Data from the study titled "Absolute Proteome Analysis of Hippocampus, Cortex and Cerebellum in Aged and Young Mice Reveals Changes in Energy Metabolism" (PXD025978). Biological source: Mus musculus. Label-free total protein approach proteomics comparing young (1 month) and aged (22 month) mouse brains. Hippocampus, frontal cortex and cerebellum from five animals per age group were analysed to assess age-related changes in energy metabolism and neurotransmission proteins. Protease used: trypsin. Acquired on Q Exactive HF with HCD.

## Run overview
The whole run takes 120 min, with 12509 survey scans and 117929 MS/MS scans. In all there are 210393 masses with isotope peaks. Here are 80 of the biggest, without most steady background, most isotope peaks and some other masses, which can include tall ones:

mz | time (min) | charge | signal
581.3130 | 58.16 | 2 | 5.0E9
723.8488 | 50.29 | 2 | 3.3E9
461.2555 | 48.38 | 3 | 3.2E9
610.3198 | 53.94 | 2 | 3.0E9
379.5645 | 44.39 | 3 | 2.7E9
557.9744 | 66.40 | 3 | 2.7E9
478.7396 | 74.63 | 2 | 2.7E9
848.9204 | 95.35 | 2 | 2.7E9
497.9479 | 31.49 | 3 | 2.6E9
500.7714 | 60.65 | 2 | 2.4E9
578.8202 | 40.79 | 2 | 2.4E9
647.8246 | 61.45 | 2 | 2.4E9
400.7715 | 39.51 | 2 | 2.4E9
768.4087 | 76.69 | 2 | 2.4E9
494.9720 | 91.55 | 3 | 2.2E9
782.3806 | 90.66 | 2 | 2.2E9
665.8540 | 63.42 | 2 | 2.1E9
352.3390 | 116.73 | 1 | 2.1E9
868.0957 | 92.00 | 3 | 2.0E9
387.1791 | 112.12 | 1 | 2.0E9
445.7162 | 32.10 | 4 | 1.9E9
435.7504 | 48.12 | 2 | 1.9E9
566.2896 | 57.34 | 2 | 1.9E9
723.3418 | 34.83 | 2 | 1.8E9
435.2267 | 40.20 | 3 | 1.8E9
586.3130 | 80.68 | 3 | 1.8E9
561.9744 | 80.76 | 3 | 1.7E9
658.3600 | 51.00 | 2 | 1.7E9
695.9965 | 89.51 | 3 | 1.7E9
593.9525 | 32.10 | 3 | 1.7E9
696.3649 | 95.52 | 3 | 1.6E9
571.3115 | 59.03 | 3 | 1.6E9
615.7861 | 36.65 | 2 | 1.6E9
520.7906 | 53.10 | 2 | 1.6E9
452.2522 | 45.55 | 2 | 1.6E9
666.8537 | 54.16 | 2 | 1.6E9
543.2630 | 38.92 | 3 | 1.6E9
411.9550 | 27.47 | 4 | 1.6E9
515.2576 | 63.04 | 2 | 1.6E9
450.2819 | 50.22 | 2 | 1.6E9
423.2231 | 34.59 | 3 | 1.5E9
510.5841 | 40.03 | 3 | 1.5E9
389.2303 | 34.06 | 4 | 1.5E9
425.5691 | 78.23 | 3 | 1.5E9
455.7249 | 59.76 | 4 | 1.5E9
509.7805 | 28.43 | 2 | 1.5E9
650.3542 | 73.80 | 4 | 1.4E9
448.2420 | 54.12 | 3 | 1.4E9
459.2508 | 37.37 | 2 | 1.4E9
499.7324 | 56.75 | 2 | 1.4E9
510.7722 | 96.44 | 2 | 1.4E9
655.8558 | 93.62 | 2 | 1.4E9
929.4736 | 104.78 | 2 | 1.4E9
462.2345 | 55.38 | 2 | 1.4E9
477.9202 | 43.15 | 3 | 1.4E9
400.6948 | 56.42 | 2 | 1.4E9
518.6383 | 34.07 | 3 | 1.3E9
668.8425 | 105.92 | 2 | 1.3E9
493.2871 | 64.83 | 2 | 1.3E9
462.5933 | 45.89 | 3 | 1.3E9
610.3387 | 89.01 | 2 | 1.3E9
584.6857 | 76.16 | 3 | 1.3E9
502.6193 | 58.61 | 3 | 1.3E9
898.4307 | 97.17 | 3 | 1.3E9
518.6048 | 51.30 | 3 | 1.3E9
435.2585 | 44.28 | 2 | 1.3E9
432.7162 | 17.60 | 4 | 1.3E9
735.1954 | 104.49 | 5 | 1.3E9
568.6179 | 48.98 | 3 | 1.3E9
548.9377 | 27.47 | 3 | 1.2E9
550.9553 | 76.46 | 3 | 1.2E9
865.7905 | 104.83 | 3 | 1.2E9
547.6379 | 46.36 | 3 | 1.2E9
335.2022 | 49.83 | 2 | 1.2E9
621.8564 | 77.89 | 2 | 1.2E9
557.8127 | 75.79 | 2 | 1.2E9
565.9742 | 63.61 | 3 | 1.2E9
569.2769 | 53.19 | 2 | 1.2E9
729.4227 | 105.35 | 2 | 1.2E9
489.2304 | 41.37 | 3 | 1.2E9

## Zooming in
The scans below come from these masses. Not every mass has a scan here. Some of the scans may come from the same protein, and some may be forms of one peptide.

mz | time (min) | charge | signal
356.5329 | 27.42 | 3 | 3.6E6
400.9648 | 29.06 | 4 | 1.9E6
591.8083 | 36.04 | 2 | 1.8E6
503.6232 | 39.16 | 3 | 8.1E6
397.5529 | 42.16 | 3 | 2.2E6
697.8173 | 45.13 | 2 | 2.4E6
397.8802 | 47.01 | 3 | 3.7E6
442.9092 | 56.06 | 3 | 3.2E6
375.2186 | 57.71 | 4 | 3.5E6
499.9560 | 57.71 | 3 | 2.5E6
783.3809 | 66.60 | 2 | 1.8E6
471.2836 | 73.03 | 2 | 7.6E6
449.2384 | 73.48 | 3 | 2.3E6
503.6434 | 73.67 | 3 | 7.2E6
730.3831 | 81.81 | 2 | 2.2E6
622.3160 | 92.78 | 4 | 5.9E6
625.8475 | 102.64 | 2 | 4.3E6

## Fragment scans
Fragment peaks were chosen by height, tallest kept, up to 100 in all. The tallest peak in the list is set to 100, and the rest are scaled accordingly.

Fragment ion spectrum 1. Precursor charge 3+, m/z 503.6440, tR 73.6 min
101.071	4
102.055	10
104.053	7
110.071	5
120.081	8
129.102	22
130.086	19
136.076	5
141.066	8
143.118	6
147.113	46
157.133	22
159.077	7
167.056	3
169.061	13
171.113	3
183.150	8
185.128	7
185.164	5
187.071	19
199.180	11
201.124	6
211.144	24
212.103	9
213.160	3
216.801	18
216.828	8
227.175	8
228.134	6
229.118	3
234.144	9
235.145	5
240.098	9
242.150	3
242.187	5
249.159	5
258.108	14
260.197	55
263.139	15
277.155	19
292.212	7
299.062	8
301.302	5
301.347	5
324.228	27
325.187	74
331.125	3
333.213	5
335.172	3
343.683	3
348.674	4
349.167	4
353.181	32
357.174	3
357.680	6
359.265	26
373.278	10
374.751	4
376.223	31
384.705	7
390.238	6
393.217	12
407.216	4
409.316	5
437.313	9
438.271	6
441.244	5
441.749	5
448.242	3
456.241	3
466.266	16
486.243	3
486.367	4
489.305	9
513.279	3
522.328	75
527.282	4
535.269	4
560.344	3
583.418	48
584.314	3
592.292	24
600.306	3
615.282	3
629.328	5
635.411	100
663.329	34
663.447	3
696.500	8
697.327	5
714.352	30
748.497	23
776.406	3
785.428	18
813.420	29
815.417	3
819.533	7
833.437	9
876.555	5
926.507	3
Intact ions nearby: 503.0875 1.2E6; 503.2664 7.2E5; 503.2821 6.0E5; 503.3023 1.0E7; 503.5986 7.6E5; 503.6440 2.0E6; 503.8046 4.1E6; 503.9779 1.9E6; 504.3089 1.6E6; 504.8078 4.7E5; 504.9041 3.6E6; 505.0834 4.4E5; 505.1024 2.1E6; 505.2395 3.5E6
Marked peaks:
147.113	y1 +K
260.197	y2 +I
373.278	y3 +I
486.367	y4 +I
583.418	y5 +P
292.212	y5++
696.500	y6 +L
229.118	b2 +VE
513.279	b4 +RQ
600.306	b5 +S
714.352	b6 +N
357.680	b6++
813.420	b7 +V
407.216	b7++
926.507	b8 +L
129.102	y1-H2O
130.086	y1-NH3
242.187	y2-H2O
697.327	b6-NH3
348.674	b6-H2O++
349.167	b6-NH3++
201.124	a2
785.428	a7
324.228	int(LPI)
437.313	int(LPII)
486.243	int(RQSN)
101.071	Imm-Q
102.055	Imm-E
Proposed peptides:
1. VERQSNVLPIIIK (prob. 0.99)
Protein: Translation initiation factor IF-2, mitochondrial (Mtif2, Q91YJ5)
Likely also present: EGAIIYVIK, 2+, precursor 503.30. Ions: b2 187.071, b3 258.108, y3 359.265, y4 522.328, y5 635.411, y6 748.497, y7 819.533, y8 876.555

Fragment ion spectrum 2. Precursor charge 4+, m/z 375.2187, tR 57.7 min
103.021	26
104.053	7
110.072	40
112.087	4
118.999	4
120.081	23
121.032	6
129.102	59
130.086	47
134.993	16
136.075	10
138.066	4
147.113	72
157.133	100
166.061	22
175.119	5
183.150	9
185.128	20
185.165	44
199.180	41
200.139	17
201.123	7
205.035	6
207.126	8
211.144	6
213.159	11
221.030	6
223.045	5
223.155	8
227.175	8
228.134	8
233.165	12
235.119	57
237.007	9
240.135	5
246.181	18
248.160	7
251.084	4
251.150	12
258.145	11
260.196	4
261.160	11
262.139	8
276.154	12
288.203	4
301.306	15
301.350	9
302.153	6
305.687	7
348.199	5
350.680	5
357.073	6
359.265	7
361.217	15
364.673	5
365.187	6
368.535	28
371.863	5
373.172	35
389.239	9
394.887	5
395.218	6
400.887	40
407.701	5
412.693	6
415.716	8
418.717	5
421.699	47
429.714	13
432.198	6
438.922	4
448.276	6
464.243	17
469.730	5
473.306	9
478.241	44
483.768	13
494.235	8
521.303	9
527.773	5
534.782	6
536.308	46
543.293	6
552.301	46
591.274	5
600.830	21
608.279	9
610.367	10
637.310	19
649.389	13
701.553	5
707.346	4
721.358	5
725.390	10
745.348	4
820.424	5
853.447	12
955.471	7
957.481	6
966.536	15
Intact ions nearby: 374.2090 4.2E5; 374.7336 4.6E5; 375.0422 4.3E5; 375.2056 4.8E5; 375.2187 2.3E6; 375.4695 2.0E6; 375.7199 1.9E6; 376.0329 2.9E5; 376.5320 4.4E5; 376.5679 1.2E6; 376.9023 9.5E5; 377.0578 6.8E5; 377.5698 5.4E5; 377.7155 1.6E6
Marked peaks:
147.113	y1 +K
246.181	y2 +V
359.265	y3 +L
473.306	y4 +N
610.367	y5 +H
305.687	y5++
725.390	y6 +D
853.447	y7 +Q
966.536	y8 +L
483.768	y8++
552.301	y9++ +H
368.535	y9+++
600.830	y10++ +P
400.887	y10+++
185.128	b2 +AL
129.102	y1-H2O
130.086	y1-NH3
418.717	y7-NH3++
543.293	y9-H2O++
157.133	a2
348.199	int(LPH)
494.235	int(HLQD)
110.072	Imm-H
Proposed peptides:
1. ALLPHLQDHNLVK (prob. 0.99)
Protein: Conserved oligomeric Golgi complex subunit 7 (Cog7, Q3UM29)

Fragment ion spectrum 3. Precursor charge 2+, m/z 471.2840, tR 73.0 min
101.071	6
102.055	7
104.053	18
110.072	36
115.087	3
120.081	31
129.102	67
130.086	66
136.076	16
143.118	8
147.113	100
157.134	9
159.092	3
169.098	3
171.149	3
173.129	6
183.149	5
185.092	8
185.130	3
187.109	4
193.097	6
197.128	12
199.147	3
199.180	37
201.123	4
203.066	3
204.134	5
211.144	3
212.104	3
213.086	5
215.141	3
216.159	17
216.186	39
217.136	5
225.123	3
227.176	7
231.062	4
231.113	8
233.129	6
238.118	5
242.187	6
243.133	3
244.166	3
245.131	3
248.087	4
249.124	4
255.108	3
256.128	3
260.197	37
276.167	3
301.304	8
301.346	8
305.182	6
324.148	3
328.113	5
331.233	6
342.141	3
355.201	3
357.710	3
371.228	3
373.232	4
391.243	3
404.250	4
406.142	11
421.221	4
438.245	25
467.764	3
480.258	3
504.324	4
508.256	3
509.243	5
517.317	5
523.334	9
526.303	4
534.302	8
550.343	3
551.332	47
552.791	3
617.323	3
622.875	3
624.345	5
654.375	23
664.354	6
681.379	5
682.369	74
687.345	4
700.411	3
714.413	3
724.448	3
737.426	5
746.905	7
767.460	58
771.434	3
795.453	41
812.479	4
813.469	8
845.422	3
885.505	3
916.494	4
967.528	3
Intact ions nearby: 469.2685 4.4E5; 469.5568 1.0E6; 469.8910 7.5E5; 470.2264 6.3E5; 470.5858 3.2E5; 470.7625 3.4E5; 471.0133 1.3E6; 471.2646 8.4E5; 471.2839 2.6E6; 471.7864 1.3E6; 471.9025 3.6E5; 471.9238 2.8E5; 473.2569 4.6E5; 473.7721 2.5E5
Marked peaks:
147.113	y1 +K
260.197	y2 +L
504.324	y4 +IM
225.123	b2 +[-17.0265]-QL
438.245	b4 +GR
551.332	b5 +I
276.167	b5++
682.369	b6 +M
795.453	b7 +L
129.102	y1-H2O
130.086	y1-NH3
242.187	y2-H2O
700.411	y6-NH3
421.221	b4-NH3
534.302	b5-NH3
664.354	b6-H2O
197.128	a2
523.334	a5
654.375	a6
767.460	a7
217.136	int(IM-CO)
245.131	int(IM)
101.071	Imm-Q
104.053	Imm-M
Proposed peptides:
1. [-17.0265]-QLGRIMLK (prob. 0.95)
Protein: Small nuclear ribonucleoprotein E (Snrpe, P62305)

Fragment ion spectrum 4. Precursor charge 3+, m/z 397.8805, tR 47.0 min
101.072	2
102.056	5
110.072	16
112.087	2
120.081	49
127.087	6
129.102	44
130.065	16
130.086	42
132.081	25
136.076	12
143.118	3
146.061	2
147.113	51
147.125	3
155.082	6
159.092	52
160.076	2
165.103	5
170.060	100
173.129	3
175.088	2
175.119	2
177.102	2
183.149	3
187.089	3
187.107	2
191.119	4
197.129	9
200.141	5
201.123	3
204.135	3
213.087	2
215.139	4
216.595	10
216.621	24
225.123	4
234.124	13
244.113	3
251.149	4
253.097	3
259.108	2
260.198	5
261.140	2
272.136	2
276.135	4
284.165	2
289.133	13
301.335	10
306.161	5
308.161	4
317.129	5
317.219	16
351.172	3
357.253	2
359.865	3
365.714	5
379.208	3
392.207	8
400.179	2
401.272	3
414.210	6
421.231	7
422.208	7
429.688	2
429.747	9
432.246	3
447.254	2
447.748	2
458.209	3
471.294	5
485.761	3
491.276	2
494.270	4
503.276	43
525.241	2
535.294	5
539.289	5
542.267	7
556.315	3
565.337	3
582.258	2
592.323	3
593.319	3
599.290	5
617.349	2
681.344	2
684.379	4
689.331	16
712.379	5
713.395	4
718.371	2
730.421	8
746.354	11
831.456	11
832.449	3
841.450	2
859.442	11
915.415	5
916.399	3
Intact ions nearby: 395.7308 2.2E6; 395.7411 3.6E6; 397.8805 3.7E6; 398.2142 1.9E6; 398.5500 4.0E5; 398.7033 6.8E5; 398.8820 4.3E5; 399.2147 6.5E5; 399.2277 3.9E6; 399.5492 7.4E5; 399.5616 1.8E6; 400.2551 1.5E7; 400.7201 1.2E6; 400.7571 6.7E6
Marked peaks:
147.113	y1 +K
260.198	y2 +L
317.219	y3 +G
432.246	y4 +N[+0.9840]
730.421	y7 +ARA
365.714	y7++
429.747	y8++ +Q
129.102	y1-H2O
130.086	y1-NH3
713.395	y7-NH3
841.450	y8-NH3
421.231	y8-NH3++
915.415	b8-NH3
458.209	b8-NH3++
306.161	a2
392.207	p-NH3+++
414.210	int(ARAN[+0.9840])
503.276	int(FQAR)
101.072	Imm-Q
112.087	Imm-R-NH3
120.081	Imm-F
159.092	Imm-W
Proposed peptides:
1. WFQARAN[+0.9840]GLK (prob. 0.95)
Protein: Interleukin enhancer-binding factor 3 (Ilf3, Q9Z1X4) (or a close relative)

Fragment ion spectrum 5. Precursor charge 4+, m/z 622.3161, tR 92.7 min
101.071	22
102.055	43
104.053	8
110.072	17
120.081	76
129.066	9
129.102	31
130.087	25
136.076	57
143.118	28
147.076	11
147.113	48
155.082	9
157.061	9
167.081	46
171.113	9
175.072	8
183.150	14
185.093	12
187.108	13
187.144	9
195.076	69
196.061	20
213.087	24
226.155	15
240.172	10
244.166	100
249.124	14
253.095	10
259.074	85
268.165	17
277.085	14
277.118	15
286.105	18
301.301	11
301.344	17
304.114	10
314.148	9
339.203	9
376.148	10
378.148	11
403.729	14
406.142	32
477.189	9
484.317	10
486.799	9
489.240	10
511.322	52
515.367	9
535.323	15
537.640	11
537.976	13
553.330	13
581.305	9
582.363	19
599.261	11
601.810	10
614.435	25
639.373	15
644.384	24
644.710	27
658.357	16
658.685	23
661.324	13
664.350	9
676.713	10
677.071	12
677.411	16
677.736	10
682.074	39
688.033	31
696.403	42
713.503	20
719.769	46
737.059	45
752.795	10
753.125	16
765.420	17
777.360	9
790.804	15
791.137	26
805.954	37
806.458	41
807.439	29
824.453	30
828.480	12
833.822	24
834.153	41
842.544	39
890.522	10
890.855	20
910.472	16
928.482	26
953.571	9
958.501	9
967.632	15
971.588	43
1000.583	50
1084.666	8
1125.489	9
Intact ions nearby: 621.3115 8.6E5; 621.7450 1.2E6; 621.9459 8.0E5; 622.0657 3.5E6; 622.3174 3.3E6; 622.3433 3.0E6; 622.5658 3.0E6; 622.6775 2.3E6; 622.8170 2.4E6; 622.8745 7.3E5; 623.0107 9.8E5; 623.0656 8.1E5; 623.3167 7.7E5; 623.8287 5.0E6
Marked peaks: no assignments
Proposed peptides: unidentified

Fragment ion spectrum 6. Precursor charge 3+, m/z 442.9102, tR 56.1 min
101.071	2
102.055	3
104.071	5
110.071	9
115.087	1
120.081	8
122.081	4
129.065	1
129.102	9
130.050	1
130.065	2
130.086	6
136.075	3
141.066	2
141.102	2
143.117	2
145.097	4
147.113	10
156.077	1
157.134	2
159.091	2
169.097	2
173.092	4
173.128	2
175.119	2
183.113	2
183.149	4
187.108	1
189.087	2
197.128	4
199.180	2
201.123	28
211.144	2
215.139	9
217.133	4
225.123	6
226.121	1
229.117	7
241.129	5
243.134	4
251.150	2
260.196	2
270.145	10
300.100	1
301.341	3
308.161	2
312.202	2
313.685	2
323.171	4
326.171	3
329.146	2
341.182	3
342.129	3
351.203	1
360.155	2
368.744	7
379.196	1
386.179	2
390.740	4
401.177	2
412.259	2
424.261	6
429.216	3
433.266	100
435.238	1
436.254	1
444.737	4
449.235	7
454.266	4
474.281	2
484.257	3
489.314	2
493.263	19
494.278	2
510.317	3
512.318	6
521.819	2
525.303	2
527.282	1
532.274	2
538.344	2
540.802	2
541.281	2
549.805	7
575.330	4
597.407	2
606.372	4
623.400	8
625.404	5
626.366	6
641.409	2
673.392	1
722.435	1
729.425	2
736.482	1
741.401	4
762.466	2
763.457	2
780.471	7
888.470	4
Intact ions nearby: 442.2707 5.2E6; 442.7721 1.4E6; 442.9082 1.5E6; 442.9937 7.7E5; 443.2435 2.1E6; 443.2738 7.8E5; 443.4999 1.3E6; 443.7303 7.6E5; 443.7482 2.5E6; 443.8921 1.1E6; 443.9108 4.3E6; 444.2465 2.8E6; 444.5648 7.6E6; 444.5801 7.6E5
Marked peaks:
147.113	y1 +K
489.314	y4 +SRV
626.366	y5 +H
741.401	y6 +D
888.470	y7 +F
444.737	y7++
493.263	y8++ +P
549.805	y9++ +L
229.117	b2 +DI
129.102	y1-H2O
130.086	y1-NH3
484.257	y8-H2O++
540.802	y9-H2O++
532.274	b9-H2O++
201.123	a2
360.155	int(PFD)
110.071	Imm-H
120.081	Imm-F
Proposed peptides:
1. DILPFDHSRVK (prob. 0.99)
Protein: Tyrosine-protein phosphatase non-receptor type 12 (Ptpn12, P35831)

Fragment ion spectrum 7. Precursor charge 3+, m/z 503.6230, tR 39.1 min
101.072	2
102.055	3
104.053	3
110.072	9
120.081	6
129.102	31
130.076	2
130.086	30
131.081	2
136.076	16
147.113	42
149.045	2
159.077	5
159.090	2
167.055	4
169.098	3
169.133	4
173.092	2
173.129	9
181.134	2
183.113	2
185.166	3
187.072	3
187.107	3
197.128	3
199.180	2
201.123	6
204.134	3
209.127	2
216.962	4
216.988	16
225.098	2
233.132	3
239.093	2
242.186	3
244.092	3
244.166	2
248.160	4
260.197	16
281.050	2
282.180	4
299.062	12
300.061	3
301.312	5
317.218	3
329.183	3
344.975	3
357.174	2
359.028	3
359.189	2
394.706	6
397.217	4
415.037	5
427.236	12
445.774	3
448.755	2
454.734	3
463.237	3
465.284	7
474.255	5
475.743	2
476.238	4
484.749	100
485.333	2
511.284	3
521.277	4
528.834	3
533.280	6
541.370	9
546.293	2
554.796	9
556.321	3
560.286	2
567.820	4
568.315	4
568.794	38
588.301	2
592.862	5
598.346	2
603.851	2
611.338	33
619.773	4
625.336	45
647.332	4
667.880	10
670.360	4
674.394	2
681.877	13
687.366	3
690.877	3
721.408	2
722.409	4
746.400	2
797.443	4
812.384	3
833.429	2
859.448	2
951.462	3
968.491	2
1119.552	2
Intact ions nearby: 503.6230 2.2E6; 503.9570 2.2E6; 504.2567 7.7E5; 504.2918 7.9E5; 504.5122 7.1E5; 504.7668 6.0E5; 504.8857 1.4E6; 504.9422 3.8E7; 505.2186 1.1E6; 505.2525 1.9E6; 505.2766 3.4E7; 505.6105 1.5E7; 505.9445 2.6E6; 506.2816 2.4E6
Marked peaks:
147.113	y1 +K
260.197	y2 +L
541.370	y5 +PAL
465.284	y13+++
187.072	b2 +DA
598.346	b5 +VRR
427.236	b8++ +PGT
968.491	b9 +D
484.749	b9++
533.280	b10++ +P
568.794	b11++ +A
625.336	b12++ +L
681.877	b13++ +L
129.102	y1-H2O
130.086	y1-NH3
242.186	y2-H2O
797.443	y8-NH3
603.851	y11-NH3++
951.462	b9-NH3
475.743	b9-H2O++
476.238	b9-NH3++
1119.552	b11-NH3
560.286	b11-NH3++
159.077	a2
169.098	int(PA)
282.180	int(PAL)
Proposed peptides:
1. DAVRRPGTDPALLK (prob. 0.99)
Protein: Translation initiation factor IF-2, mitochondrial (Mtif2, Q91YJ5)

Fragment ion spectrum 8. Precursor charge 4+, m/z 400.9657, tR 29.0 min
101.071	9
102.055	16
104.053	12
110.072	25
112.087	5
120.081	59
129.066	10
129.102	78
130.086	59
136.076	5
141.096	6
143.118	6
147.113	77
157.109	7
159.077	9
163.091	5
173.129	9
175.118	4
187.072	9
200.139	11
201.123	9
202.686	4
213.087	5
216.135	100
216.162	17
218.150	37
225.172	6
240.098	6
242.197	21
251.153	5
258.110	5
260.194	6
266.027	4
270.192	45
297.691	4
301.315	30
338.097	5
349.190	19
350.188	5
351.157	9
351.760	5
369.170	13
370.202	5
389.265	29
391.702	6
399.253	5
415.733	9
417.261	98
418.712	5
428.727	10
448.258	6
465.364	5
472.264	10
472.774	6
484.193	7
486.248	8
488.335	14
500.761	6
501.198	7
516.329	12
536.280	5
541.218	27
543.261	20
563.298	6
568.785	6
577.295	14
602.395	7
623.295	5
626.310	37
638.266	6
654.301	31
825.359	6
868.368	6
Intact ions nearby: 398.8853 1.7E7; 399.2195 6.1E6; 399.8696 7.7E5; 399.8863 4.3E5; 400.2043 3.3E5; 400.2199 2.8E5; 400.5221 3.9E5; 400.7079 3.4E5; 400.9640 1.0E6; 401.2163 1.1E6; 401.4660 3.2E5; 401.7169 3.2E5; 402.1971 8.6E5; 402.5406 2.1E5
Marked peaks:
147.113	y1 +K
218.150	y2 +A
349.190	y3 +M
448.258	y4 +V
428.727	y7++ +DRH
543.261	y9++ +ND
270.192	b2 +RI
417.261	b3 +F
516.329	b4 +V
577.295	b9++
129.102	y1-H2O
130.086	y1-NH3
200.139	y2-H2O
201.123	y2-NH3
399.253	b3-H2O
568.785	b9-NH3++
242.197	a2
389.265	a3
488.335	a4
104.053	Imm-M
110.072	Imm-H
112.087	Imm-R-NH3
120.081	Imm-F
Proposed peptides:
1. RIFVNDDRHVMAK (prob. 0.99)
Protein: Interleukin enhancer-binding factor 3 (Ilf3, Q9Z1X4)

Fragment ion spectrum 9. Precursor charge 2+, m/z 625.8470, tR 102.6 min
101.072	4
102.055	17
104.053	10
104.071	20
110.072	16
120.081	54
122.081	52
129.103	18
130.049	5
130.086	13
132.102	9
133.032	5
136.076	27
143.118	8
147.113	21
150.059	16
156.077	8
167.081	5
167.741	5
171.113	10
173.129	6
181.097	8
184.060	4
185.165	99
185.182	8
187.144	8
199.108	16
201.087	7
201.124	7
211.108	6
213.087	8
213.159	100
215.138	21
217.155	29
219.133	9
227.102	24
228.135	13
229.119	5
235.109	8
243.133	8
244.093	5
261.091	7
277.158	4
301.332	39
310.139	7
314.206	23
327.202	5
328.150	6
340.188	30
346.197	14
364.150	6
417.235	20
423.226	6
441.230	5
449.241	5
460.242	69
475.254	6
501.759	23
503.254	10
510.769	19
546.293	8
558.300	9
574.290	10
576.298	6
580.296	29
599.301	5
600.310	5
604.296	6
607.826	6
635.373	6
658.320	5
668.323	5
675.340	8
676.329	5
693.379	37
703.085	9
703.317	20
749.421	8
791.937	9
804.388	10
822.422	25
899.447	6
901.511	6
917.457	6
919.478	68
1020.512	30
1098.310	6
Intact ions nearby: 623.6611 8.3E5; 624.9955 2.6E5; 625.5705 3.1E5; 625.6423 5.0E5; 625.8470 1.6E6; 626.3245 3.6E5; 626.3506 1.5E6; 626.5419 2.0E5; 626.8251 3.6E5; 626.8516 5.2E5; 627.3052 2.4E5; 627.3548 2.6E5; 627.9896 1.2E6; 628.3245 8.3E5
Marked peaks: no assignments
Proposed peptides: unknown

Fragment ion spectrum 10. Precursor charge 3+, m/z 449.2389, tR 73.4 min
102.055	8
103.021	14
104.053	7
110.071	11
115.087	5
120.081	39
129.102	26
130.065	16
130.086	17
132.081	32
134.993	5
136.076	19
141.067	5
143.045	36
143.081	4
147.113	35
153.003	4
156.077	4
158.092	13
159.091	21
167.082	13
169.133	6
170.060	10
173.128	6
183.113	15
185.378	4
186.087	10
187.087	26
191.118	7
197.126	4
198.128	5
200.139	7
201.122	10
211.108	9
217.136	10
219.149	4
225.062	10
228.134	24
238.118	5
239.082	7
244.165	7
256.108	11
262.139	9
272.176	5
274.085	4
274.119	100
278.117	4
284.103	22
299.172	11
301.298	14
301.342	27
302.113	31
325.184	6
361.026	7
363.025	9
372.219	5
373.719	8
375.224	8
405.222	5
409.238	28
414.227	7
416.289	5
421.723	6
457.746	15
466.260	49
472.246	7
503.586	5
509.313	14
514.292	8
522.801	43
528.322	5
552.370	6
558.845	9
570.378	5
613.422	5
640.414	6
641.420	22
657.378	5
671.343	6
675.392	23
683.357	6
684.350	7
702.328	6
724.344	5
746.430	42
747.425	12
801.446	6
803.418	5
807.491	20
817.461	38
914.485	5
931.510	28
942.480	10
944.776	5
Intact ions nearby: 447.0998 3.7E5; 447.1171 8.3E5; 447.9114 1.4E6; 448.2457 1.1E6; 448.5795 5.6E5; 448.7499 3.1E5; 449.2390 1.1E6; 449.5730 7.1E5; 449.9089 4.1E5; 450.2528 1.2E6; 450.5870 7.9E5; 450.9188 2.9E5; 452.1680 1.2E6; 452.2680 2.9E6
Marked peaks:
147.113	y1 +K
244.165	y2 +P
528.322	y5 +RAG
675.392	y6 +F
746.430	y7 +A
373.719	y7++
817.461	y8 +A
409.238	y8++
931.510	y9 +N
466.260	y9++
522.801	y10++ +I
302.113	b2 +DW
129.102	y1-H2O
130.086	y1-NH3
914.485	y9-NH3
457.746	y9-NH3++
514.292	y10-NH3++
284.103	b2-H2O
274.119	a2
115.087	int(AA-CO)
143.081	int(AA)
158.092	int(NA-CO)
186.087	int(NA)
200.139	int(IN-CO)
228.134	int(IN)
299.172	int(INA)
120.081	Imm-F
159.091	Imm-W
Proposed peptides:
1. DWINAAFRAGPK (prob. 0.99)
Protein: Conserved oligomeric Golgi complex subunit 7 (Cog7, Q3UM29)

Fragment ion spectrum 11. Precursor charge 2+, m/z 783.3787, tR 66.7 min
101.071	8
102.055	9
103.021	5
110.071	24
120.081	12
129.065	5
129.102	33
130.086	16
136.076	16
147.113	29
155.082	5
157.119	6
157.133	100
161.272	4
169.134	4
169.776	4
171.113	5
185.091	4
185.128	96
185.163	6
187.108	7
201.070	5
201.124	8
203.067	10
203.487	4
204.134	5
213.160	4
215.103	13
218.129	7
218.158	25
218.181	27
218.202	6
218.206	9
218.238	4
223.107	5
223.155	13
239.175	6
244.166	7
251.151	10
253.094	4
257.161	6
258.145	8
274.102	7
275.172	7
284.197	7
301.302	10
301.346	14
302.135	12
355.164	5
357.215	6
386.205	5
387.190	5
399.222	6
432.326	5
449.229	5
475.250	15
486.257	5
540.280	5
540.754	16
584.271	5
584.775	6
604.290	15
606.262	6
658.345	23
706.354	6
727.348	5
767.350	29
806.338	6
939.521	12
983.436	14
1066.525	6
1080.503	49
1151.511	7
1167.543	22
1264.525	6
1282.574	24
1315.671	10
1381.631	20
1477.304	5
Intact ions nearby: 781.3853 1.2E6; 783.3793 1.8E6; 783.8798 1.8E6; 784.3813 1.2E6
Marked peaks:
147.113	y1 +K
275.172	y2 +Q
475.250	y4 +AE
604.290	y5 +E
767.350	y6 +Y
983.436	y8 +CI
1080.503	y9 +P
540.754	y9++
1167.543	y10 +S
584.271	y10++
1282.574	y11 +D
1381.631	y12 +V
185.128	b2 +AI
284.197	b3 +V
399.222	b4 +D
486.257	b5 +S
129.102	y1-H2O
130.086	y1-NH3
257.161	y2-H2O
258.145	y2-NH3
386.205	y3-H2O
387.190	y3-NH3
157.133	a2
185.091	int(SP)
185.163	int(IV-CO)
187.108	int(VD-CO)
201.070	int(PC)
203.067	int(DS)
213.160	int(IV)
215.103	int(VD)
302.135	int(VDS)
606.262	int(PCIYE)
101.071	Imm-Q
102.055	Imm-E
136.076	Imm-Y
584.775	y10++ isotope
Proposed peptides:
1. AIVDSPCIYEAEQK (prob. 0.99)
Protein: Adhesion G protein-coupled receptor L2 (Adgrl2, Q8JZZ7)

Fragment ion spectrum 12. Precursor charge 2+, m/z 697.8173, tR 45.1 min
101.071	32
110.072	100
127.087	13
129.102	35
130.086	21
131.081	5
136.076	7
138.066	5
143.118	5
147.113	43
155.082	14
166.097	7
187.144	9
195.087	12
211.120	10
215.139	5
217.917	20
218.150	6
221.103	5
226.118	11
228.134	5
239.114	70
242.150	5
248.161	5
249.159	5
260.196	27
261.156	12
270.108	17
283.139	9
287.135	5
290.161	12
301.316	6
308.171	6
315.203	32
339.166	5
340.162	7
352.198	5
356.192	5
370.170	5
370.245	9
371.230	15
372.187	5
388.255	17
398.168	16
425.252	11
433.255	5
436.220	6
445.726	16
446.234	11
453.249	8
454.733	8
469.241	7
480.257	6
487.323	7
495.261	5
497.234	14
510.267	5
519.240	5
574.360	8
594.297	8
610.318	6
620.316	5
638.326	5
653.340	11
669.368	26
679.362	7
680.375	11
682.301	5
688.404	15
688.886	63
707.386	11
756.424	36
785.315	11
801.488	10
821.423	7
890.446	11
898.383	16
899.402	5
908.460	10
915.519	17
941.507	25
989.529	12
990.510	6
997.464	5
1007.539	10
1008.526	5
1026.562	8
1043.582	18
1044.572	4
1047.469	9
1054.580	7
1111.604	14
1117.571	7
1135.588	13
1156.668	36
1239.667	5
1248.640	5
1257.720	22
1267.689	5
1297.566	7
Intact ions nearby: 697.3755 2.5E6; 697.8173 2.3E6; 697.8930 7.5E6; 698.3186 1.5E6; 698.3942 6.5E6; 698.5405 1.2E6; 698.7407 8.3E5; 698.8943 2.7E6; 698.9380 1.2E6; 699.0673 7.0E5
Marked peaks:
147.113	y1 +K
261.156	y2 +N
519.240	y4 +EE
682.301	y5 +Y
785.315	y6 +C
997.464	y8 +VI
1297.566	y11 +GDQ
155.082	b2 +PG
270.108	b3 +D
398.168	b4 +Q
497.234	b5 +V
610.318	b6 +I
129.102	y1-H2O
130.086	y1-NH3
372.187	y3-H2O
127.087	a2
370.170	a4
469.241	a5
101.071	Imm-Q
136.076	Imm-Y
Proposed peptides:
1. PGDQVICYEENK (prob. 0.99)
Protein: Translation initiation factor IF-2, mitochondrial (Mtif2, Q91YJ5)

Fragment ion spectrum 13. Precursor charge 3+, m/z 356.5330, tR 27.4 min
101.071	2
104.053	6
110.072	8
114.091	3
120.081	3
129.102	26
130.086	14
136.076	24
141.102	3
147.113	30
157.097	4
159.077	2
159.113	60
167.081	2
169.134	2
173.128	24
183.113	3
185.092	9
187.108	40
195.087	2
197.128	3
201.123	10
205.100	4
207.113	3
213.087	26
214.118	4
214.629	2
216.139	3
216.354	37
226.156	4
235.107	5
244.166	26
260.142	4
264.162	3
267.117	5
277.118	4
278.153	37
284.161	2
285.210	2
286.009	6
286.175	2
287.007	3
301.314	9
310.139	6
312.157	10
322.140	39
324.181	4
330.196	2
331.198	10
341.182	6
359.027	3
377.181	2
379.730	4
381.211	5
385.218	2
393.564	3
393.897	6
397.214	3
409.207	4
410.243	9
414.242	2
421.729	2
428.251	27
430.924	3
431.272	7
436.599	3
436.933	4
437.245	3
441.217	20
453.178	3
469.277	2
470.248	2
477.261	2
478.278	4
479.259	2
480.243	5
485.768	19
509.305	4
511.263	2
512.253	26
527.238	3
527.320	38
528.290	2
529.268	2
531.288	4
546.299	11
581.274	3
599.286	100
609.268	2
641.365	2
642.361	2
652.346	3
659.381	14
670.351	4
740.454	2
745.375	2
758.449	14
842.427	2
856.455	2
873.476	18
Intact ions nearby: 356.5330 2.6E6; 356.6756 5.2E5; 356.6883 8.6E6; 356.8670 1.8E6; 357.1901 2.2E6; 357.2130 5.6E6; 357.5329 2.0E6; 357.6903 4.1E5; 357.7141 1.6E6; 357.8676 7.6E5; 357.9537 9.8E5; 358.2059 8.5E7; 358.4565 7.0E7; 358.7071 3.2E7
Marked peaks:
147.113	y1 +K
431.272	y3 +RQ
216.139	y3++
546.299	y4 +D
659.381	y5 +L
330.196	y5++
758.449	y6 +V
379.730	y6++
873.476	y7 +D
437.245	y7++
485.768	y8++ +P
324.181	y8+++
310.139	b3 +PPD
409.207	b4 +V
397.214	b7++ +LDR
129.102	y1-H2O
130.086	y1-NH3
414.242	y3-NH3
528.290	y4-H2O
529.268	y4-NH3
641.365	y5-H2O
642.361	y5-NH3
856.455	y7-NH3
477.261	y8-NH3++
381.211	a4
101.071	Imm-Q
Proposed peptides:
1. PPDVLDRQK (prob. 0.99)
Protein: Interleukin enhancer-binding factor 3 (Ilf3, Q9Z1X4) (or a close relative)

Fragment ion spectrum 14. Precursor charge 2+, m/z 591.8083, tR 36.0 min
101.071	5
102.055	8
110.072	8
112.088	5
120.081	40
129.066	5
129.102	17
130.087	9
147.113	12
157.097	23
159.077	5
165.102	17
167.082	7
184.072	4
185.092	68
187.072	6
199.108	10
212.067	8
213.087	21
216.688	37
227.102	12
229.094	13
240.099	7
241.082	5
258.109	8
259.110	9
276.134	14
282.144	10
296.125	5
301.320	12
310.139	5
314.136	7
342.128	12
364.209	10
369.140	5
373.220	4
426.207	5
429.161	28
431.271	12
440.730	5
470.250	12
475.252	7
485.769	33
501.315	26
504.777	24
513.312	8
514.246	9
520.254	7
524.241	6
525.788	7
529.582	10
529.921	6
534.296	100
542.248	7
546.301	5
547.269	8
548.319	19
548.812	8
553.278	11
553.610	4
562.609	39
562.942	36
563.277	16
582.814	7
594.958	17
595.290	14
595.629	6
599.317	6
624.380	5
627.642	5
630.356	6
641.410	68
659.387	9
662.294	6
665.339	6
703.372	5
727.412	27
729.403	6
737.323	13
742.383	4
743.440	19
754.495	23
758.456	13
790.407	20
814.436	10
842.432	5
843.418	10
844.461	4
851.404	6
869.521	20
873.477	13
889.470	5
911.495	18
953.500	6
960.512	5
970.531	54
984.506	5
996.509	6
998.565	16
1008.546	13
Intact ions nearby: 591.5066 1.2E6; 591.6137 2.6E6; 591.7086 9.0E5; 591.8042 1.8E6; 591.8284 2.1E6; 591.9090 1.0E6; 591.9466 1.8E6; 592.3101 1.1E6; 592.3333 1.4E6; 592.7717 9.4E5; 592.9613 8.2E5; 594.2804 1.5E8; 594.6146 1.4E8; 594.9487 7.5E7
Relative to scan 13, the neutral mass is about 115.02 Da heavier. Recurring here: scan 13's y1, y3, y4, y5, y6, y7 and y8++. Moved by the same mass: that scan's b4 to 524.241 (b5 here).
Marked peaks:
147.113	y1 +K
431.271	y3 +RQ
546.301	y4 +D
659.387	y5 +L
758.456	y6 +V
873.477	y7 +D
970.531	y8 +P
485.769	y8++
534.296	y9++ +P
213.087	b2 +DP
310.139	b3 +P
524.241	b5 +DV
129.102	y1-H2O
130.087	y1-NH3
953.500	y8-NH3
525.788	y9-NH3++
185.092	a2
282.144	a3
101.071	Imm-Q
112.088	Imm-R-NH3
Proposed peptides:
1. DPPDVLDRQK (prob. 0.99)
Protein: Interleukin enhancer-binding factor 3 (Ilf3, Q9Z1X4) (or a close relative)
Likely also present: SPEDLPLRQK, 2+, precursor 591.83. Ions: b3 314.136, b4 429.161, b5 542.248, y5 641.410, y6 754.495, y7 869.521, y8 998.565

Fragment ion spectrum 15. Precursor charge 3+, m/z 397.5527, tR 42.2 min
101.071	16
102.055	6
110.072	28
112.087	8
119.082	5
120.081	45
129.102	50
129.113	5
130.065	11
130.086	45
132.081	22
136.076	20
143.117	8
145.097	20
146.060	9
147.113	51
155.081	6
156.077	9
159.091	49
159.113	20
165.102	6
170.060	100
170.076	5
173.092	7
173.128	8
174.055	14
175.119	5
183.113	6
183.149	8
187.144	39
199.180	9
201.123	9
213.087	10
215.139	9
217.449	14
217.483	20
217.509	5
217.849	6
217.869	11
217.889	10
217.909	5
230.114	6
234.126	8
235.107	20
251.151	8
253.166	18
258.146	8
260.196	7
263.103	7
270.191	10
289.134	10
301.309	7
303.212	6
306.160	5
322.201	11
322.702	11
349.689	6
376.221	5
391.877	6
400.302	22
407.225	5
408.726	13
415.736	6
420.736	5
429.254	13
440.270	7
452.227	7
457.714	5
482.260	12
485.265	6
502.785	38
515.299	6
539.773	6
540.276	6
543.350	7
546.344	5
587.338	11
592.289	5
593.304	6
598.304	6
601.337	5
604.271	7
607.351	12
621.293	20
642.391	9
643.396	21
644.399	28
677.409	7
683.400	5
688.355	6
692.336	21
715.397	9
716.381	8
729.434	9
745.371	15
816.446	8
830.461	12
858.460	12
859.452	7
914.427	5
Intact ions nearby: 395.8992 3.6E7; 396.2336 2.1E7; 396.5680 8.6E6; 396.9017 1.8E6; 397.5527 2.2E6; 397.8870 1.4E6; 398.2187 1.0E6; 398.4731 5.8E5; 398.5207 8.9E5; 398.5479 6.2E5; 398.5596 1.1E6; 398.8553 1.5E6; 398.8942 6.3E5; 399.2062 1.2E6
Compared with scan 4, the neutral mass is about 0.98 Da lighter. The peaks in common include that scan's y1 and y2. Moved by the same mass, divided by the ion's charge: scan 4's y7 to 729.434, y8++ to 429.254.
Marked peaks:
147.113	y1 +K
260.196	y2 +L
159.113	y3++ +G
729.434	y7
429.254	y8++ +Q
502.785	y9++ +F
129.102	y1-H2O
130.086	y1-NH3
420.736	y8-NH3++
914.427	b8-NH3
457.714	b8-NH3++
306.160	a2
391.877	p-NH3+++
101.071	Imm-Q
112.087	Imm-R-NH3
120.081	Imm-F
129.113	Imm-R
159.091	Imm-W
Proposed peptides:
1. WFQARANGLK (prob. 0.99)
Protein: Interleukin enhancer-binding factor 3 (Ilf3, Q9Z1X4) (or a close relative)

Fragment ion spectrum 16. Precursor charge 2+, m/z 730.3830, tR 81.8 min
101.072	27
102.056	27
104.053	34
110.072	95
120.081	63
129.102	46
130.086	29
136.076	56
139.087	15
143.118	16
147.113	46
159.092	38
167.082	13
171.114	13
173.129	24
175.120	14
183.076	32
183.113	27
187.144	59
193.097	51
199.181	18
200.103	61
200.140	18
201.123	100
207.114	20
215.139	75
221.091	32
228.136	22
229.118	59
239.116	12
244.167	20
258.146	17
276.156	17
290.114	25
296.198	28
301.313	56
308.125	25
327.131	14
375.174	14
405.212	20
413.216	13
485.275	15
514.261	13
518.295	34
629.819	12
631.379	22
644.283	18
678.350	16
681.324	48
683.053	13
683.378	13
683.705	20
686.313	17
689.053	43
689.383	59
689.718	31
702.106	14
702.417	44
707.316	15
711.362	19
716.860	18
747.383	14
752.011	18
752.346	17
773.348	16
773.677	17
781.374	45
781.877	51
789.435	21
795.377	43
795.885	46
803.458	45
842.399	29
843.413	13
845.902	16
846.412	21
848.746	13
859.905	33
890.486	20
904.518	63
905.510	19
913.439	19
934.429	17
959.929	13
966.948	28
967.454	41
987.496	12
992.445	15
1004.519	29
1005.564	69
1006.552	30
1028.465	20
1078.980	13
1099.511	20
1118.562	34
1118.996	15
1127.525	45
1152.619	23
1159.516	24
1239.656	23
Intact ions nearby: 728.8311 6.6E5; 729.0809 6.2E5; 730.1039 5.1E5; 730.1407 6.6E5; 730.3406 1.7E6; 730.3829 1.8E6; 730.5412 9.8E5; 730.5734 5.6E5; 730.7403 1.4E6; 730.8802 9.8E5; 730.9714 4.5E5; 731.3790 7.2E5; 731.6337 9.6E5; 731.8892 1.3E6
Marked peaks:
147.113	y1 +K
276.156	y2 +E
702.417	y6
789.435	y7 +S
890.486	y8 +T
1004.519	y9 +N
1118.562	y10 +N
229.118	b2 +DI
129.102	y1-H2O
130.086	y1-NH3
258.146	y2-H2O
987.496	y9-NH3
201.123	a2
102.056	Imm-E
Proposed peptides:
1. DIINNTSLAELEK (prob. 0.90)
Protein: Poly(A)-specific ribonuclease PARN (Parn, Q8VDG3)

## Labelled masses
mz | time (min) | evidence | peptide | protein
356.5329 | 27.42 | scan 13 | PPDVLDRQK | Ilf3 (or a close relative)
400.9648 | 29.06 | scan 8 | RIFVNDDRHVMAK | Ilf3
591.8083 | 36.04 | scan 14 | DPPDVLDRQK | Ilf3 (or a close relative)
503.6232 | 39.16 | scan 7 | DAVRRPGTDPALLK | Mtif2
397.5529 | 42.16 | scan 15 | WFQARANGLK | Ilf3 (or a close relative)
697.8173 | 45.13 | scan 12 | PGDQVICYEENK | Mtif2
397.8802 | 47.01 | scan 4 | WFQARAN[+0.9840]GLK | Ilf3 (or a close relative)
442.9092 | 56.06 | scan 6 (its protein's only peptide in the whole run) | DILPFDHSRVK | Ptpn12 (rests on one peptide)
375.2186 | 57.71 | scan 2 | ALLPHLQDHNLVK | Cog7
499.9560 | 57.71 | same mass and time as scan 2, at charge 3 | ALLPHLQDHNLVK | Cog7
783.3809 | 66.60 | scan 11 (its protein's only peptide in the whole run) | AIVDSPCIYEAEQK | Adgrl2 (rests on one peptide)
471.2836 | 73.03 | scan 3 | [-17.0265]-QLGRIMLK | Snrpe
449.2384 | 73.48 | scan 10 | DWINAAFRAGPK | Cog7
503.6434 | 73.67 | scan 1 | VERQSNVLPIIIK | Mtif2
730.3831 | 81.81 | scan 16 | DIINNTSLAELEK | Parn
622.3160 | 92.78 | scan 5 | unlabelled | -
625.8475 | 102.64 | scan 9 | unlabelled | -

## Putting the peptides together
- Scans 1, 7 and 12: 3 peptides of Translation initiation factor IF-2, mitochondrial (Mtif2, Q91YJ5). These scans cover residues 164-177, 509-521 and 705-716 of its 727 residues.
- Scans 2 and 10: 2 peptides of Conserved oligomeric Golgi complex subunit 7 (Cog7, Q3UM29). These scans cover residues 15-26 and 331-343 of its 770 residues.
- Scans 4, 8, 13, 14 and 15: 4 peptides of Interleukin enhancer-binding factor 3 (Ilf3, Q9Z1X4). These scans cover residues 5-17, 193-202 and 215-224 of its 898 residues. 3 of the peptides could also come from a close relative.